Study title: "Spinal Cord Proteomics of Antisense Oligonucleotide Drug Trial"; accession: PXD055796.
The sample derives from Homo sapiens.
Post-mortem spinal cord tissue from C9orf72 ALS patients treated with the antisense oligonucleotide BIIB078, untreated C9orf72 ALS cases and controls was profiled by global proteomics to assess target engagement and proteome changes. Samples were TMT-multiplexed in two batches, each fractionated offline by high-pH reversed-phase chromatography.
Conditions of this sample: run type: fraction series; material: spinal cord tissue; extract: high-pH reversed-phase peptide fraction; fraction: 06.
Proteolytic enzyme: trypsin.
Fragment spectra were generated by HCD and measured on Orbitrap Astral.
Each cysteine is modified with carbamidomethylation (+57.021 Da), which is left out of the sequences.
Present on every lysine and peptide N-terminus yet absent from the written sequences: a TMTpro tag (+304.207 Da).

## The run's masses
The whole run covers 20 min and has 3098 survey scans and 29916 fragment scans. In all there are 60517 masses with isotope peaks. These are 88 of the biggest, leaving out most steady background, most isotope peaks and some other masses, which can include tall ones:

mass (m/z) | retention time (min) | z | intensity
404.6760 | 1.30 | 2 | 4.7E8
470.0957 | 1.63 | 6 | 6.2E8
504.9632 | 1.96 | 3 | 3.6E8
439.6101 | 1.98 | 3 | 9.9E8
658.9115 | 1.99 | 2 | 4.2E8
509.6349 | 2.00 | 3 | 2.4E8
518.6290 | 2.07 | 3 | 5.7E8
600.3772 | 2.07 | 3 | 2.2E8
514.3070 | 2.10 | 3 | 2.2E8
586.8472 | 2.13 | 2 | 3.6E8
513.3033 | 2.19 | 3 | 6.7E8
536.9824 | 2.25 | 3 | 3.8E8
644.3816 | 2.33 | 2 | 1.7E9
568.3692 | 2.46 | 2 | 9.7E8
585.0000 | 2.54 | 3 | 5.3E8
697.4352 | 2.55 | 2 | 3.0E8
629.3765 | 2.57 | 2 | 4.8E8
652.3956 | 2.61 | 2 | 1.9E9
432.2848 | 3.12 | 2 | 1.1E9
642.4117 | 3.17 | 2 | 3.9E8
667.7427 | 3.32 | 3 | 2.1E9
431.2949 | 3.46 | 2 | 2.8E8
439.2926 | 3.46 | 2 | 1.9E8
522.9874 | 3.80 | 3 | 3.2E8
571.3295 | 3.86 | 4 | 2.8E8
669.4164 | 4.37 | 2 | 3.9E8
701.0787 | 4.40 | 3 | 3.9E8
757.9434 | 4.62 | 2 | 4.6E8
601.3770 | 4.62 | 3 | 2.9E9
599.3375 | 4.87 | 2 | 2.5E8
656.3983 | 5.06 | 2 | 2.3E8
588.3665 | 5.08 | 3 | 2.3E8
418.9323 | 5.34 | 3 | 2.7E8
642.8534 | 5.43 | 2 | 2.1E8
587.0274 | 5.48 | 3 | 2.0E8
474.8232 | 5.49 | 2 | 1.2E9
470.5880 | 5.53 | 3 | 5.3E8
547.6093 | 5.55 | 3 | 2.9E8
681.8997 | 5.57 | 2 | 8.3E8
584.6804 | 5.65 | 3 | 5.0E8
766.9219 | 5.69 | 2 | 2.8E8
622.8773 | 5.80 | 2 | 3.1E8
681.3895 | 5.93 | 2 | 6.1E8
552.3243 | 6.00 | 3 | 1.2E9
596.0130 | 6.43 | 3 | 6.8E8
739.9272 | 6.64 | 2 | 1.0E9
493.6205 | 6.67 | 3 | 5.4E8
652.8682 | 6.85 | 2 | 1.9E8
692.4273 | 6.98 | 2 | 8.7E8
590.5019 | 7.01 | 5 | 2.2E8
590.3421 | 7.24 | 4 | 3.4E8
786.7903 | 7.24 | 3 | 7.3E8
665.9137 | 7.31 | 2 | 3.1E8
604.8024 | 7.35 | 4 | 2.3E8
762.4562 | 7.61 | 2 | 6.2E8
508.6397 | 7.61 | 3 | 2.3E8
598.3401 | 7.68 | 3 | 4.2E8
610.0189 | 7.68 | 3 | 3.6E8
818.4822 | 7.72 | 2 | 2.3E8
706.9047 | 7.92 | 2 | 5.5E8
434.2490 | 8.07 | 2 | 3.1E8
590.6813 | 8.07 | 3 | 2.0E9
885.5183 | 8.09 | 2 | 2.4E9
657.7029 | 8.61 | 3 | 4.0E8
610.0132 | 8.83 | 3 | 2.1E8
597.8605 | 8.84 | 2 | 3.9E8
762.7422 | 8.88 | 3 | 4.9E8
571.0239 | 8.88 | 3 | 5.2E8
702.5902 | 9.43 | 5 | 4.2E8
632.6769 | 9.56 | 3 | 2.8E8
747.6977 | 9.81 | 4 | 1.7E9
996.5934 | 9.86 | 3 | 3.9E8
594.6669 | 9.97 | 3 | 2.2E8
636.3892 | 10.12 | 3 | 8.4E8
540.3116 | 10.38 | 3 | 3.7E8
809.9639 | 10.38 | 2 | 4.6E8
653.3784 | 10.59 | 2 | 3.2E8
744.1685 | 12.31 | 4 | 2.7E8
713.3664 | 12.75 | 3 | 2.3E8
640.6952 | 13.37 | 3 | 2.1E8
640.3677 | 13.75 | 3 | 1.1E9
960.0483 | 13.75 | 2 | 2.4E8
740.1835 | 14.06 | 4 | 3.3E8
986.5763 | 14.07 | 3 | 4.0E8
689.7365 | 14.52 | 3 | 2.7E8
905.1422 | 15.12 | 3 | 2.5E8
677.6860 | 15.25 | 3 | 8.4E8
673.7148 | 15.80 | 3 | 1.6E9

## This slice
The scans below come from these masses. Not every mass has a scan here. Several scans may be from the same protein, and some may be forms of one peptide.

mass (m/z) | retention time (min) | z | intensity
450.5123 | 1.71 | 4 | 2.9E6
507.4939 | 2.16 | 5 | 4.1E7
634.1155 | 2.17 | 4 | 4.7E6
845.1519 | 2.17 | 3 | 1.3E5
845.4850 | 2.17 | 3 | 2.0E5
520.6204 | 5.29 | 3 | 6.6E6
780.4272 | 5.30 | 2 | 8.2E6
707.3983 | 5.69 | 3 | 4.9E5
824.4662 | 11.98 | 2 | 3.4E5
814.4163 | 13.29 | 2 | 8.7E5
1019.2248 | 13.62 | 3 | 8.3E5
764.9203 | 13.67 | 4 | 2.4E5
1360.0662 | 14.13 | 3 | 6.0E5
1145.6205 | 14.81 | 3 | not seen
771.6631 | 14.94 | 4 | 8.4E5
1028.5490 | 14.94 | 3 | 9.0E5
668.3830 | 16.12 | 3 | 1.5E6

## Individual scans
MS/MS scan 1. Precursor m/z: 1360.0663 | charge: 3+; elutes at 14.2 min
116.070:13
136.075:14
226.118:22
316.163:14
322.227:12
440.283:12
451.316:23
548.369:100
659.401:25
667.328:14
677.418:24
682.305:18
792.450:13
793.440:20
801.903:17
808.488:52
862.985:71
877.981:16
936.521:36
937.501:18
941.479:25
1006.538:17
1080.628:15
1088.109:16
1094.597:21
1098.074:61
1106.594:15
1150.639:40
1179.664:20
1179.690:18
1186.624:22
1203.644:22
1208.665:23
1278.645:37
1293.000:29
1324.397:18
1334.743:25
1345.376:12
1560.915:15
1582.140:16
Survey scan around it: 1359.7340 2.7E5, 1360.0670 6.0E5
Explained peaks:
mz,ion
451.32,y1
548.37,y2
677.42,y3
792.45,y4
1278.65,y8
1203.64,y26^3+
808.49,b4
862.99,b9^2+
936.52,b10^2+
1150.64,b14^2+
659.40,y3-H2O
801.90,y11-H2O^2+
1334.74,b18-NH3^2+
440.28,a1
226.12,PQ internal
316.16,PFA internal
136.08,immonium Y
Interpretation: YNILPEKEEFPFALGVQTLPQTCDEPK at M+2
P(correct): 90%
Not ruled out: -
Protein: Alpha-2-macroglobulin (A2M, P01023)

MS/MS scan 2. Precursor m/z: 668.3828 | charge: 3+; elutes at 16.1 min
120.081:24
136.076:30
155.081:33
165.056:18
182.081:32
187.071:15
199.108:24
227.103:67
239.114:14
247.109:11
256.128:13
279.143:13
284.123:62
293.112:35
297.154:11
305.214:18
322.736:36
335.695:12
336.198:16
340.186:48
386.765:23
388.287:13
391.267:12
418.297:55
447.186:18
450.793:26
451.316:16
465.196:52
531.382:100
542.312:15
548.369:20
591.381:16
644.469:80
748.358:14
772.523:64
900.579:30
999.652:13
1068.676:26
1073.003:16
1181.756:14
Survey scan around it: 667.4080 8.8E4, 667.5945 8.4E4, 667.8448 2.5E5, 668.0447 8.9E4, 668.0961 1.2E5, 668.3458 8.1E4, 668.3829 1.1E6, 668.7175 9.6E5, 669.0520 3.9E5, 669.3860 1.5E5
Explained peaks:
mz,ion
182.08,y1
465.20,y4
418.30,b1
531.38,b2
644.47,b3
772.52,b4
900.58,b5
999.65,b6
293.11,y2-H2O
447.19,y4-H2O
1068.68,b7-H2O
1181.76,b8-H2O
155.08,PG internal
187.07,GE internal
199.11,PE-CO internal
227.10,PE internal
284.12,PGE internal
340.19,LPE internal
136.08,immonium Y
305.21,whole tag
Interpretation: LLLQQVSLPELPGEY
P(correct): 99%
Not ruled out: -
Protein: Alpha-2-macroglobulin (A2M, P01023)

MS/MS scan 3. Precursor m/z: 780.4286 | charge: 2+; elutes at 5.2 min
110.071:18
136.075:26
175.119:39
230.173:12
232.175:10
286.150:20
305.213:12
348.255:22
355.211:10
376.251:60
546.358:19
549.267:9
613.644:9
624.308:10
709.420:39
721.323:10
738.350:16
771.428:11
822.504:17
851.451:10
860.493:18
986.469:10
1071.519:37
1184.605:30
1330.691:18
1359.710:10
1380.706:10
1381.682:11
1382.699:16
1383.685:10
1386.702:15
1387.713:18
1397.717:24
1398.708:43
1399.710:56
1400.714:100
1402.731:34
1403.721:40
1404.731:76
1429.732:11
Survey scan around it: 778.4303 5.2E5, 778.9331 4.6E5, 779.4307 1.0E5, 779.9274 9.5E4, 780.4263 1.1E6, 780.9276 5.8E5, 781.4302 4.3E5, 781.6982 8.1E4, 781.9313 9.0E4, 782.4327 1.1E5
Explained peaks:
mz,ion
175.12,y1
624.31,y5
738.35,y6
1071.52,y9
1184.61,y10
376.25,b1
546.36,b3
709.42,b4
822.50,b5
286.15,y2-NH3
721.32,y6-NH3
348.26,a1
771.43,precursor-H2O^2+
136.08,immonium Y
305.21,whole tag
Interpretation: AIGYLNTGYQR
P(correct): 99%
Not ruled out: -
Protein: Alpha-2-macroglobulin (A2M, P01023)

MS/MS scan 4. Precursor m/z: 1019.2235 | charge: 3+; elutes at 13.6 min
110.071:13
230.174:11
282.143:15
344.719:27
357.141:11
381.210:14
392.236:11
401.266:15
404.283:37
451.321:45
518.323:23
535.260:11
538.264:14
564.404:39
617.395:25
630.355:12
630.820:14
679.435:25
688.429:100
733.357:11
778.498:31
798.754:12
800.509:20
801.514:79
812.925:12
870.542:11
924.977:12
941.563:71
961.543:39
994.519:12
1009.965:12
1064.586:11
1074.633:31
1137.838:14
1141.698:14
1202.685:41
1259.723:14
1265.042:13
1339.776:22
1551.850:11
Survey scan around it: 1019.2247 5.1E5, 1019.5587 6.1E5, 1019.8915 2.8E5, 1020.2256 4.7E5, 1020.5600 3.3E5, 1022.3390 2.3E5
Explained peaks:
mz,ion
451.32,y1
564.40,y2
679.44,y3
778.50,y4
941.56,y5
1141.70,y7
1339.78,y9
1551.85,y11
404.28,b1
518.32,b2
617.40,b3
688.43,b4
801.51,b5
961.54,b6
1074.63,b7
1202.69,b8
1259.72,b9
357.14,SGPD internal
Interpretation: VNVAICLQGTSGPDPTTVYVDLK
P(correct): 99%
Not ruled out: -
Protein: Disco-interacting protein 2 homolog B (DIP2B, Q9P265)

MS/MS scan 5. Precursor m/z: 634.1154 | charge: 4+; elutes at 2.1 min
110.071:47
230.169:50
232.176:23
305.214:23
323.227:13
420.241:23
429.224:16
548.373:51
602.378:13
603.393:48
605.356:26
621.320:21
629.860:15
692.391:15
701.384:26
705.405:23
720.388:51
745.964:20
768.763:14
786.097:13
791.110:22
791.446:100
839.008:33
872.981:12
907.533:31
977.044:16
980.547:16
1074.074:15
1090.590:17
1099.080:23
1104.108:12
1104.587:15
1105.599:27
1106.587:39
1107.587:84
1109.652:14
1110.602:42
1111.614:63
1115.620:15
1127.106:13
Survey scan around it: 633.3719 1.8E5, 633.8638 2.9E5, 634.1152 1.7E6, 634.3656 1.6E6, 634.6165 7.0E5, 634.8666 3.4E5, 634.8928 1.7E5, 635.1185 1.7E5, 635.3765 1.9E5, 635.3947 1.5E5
Explained peaks:
mz,ion
548.37,y2
603.39,y5^2+
745.96,y7^2+
839.01,y8^2+
907.53,y9^2+
605.36,y9^3+
705.41,y12^3+
420.24,b1
621.32,b3
720.39,b4
429.22,b5^2+
692.39,a4
629.86,precursor-NH3^4+
110.07,immonium H
305.21,whole tag
Interpretation: DNSVHWERPQKPK
P(correct): 99%
Not ruled out: -
Protein: Alpha-2-macroglobulin (A2M, P01023)

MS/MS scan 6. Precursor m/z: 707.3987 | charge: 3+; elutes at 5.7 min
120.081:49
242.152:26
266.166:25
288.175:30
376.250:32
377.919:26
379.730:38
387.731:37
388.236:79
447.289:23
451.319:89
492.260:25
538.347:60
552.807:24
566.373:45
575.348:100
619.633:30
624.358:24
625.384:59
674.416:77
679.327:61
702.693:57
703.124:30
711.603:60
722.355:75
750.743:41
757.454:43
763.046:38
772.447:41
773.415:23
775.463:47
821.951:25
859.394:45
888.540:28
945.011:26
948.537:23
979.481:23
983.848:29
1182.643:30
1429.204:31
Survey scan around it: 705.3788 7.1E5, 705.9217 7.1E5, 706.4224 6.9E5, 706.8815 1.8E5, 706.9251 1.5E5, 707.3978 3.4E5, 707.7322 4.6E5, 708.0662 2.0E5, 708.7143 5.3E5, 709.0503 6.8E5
Explained peaks:
mz,ion
451.32,y1
538.35,y2
625.38,y3
772.45,y4
552.81,y8^2+
773.42,y12^2+
376.25,b1
447.29,b2
575.35,b3
674.42,b4
775.46,b5
888.54,b6
757.45,b5-H2O
242.15,IQ internal
120.08,immonium F
Interpretation: AAQVTIQSSGTFSSK
P(correct): 99%
Not ruled out: -
Protein: Alpha-2-macroglobulin (A2M, P01023)

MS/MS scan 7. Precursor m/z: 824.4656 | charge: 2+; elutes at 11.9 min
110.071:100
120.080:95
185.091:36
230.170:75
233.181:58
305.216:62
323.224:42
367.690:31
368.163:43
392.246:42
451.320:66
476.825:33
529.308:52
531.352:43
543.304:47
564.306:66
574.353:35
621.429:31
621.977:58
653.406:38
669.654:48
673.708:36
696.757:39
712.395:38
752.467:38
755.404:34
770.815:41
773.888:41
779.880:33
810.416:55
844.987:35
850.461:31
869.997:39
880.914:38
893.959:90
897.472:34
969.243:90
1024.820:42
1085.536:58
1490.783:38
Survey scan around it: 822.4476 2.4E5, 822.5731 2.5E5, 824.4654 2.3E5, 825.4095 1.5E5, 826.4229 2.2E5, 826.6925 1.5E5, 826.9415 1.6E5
Explained peaks:
mz,ion
451.32,y1
621.43,y3
752.47,y4
392.25,b1
850.46,y5-NH3
120.08,immonium F
305.22,whole tag
Interpretation: SFLEDMGLK
P(correct): 65%
Not ruled out: -
Protein: Alpha-2-macroglobulin (A2M, P01023), if the peptide is right

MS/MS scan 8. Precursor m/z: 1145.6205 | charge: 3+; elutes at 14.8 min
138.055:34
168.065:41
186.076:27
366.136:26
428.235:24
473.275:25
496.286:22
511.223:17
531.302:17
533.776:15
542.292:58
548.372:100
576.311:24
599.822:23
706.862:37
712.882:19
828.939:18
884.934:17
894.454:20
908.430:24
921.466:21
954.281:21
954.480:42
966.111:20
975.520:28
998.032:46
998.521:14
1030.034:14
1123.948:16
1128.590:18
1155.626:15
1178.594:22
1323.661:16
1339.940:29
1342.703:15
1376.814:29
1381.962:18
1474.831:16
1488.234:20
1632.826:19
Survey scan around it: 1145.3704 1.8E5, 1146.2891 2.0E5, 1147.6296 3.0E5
Explained peaks:
mz,ion
548.37,y2
1376.81,y9
1030.03,b15^2+
1178.59,b8-CH4SO
908.43,b13-NH3^2+
Interpretation: VVSM[Oxidation]DENFHPLNELIPLVYIQDPK
P(correct): 60%
Not ruled out: -
Protein: Alpha-2-macroglobulin (A2M, P01023), if the peptide is right

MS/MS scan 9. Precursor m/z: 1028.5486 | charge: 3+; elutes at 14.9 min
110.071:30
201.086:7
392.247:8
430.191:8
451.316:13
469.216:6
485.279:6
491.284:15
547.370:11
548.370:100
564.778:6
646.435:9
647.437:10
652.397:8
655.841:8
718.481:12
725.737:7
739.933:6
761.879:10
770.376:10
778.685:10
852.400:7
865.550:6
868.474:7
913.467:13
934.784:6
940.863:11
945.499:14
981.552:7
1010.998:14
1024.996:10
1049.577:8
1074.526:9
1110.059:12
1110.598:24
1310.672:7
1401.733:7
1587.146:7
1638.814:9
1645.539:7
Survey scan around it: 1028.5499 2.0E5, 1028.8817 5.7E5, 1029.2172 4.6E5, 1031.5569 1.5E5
Explained peaks:
mz,ion
451.32,y1
548.37,y2
647.44,y3
718.48,y4
865.55,y5
392.25,b1
652.40,b3
868.47,b5
981.55,b6
1110.60,b7
1310.67,b9
1638.81,b12
1025.00,b15^2+
1074.53,b16^2+
1110.06,b17^2+
201.09,EA internal
110.07,immonium H
Interpretation: SLFTDLEAENDVLHCVAFAVPK
P(correct): 99%
Not ruled out: -
Protein: Alpha-2-macroglobulin (A2M, P01023)

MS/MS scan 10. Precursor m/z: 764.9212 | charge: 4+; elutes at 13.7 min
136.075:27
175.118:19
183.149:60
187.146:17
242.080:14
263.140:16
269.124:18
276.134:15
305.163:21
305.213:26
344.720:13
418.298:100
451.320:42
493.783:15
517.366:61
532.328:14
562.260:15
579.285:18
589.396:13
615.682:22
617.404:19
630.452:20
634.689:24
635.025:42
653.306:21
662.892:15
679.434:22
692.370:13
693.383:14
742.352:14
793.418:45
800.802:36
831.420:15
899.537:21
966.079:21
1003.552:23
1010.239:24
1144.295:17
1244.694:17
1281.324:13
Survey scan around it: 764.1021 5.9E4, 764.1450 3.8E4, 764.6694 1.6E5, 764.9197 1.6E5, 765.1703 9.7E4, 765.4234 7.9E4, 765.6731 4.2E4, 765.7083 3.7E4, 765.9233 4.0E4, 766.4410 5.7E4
Explained peaks: none
Interpretation: no confident match

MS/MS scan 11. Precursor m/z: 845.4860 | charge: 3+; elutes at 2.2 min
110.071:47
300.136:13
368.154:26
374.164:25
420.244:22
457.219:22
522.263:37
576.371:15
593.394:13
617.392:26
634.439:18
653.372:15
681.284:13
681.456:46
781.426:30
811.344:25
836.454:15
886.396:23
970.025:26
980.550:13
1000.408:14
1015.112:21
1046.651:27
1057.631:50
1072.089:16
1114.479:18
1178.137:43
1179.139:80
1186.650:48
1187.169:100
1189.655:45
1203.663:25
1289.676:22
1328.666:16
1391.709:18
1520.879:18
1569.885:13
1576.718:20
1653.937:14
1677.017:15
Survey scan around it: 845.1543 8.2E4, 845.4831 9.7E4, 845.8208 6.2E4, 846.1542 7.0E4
Explained peaks:
mz,ion
681.46,y6^2+
1677.02,y8
420.24,b1
522.26,b6^2+
1328.67,b8
110.07,immonium H
Interpretation: DNSVHWERPQKPK at M+1
P(correct): 45%
Not ruled out: -
Protein: Alpha-2-macroglobulin (A2M, P01023), if the peptide is right

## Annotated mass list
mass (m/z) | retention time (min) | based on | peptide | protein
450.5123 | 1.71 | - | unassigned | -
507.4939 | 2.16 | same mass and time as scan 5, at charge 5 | DNSVHWERPQKPK | A2M
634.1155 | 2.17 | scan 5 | DNSVHWERPQKPK | A2M
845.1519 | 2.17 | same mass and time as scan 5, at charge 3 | DNSVHWERPQKPK | A2M
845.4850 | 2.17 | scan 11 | DNSVHWERPQKPK at M+1 (only a guess) | A2M, if the peptide is right
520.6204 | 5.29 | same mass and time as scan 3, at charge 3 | AIGYLNTGYQR | A2M
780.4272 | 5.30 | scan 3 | AIGYLNTGYQR | A2M
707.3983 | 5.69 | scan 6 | AAQVTIQSSGTFSSK | A2M
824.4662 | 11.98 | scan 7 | SFLEDMGLK (uncertain) | A2M, if the peptide is right
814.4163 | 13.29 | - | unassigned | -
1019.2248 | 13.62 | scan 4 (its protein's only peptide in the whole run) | VNVAICLQGTSGPDPTTVYVDLK | DIP2B (rests on one peptide)
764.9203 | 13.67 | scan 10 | unassigned | -
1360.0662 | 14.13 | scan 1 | YNILPEKEEFPFALGVQTLPQTCDEPK at M+2 | A2M
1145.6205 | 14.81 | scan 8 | VVSM[Oxidation]DENFHPLNELIPLVYIQDPK (uncertain) | A2M, if the peptide is right
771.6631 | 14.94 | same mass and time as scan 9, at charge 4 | SLFTDLEAENDVLHCVAFAVPK | A2M
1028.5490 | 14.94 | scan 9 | SLFTDLEAENDVLHCVAFAVPK | A2M
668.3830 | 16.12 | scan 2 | LLLQQVSLPELPGEY | A2M

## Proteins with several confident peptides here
- Scans 1, 2, 3, 5, 6 and 9: 6 peptides of Alpha-2-macroglobulin (A2M, P01023). These scans cover residues 72-93, 1004-1014, 1178-1190, 1275-1289, 1298-1312 and 1330-1356 of its 1474 residues. Scans 7, 8 and 11 may belong here too.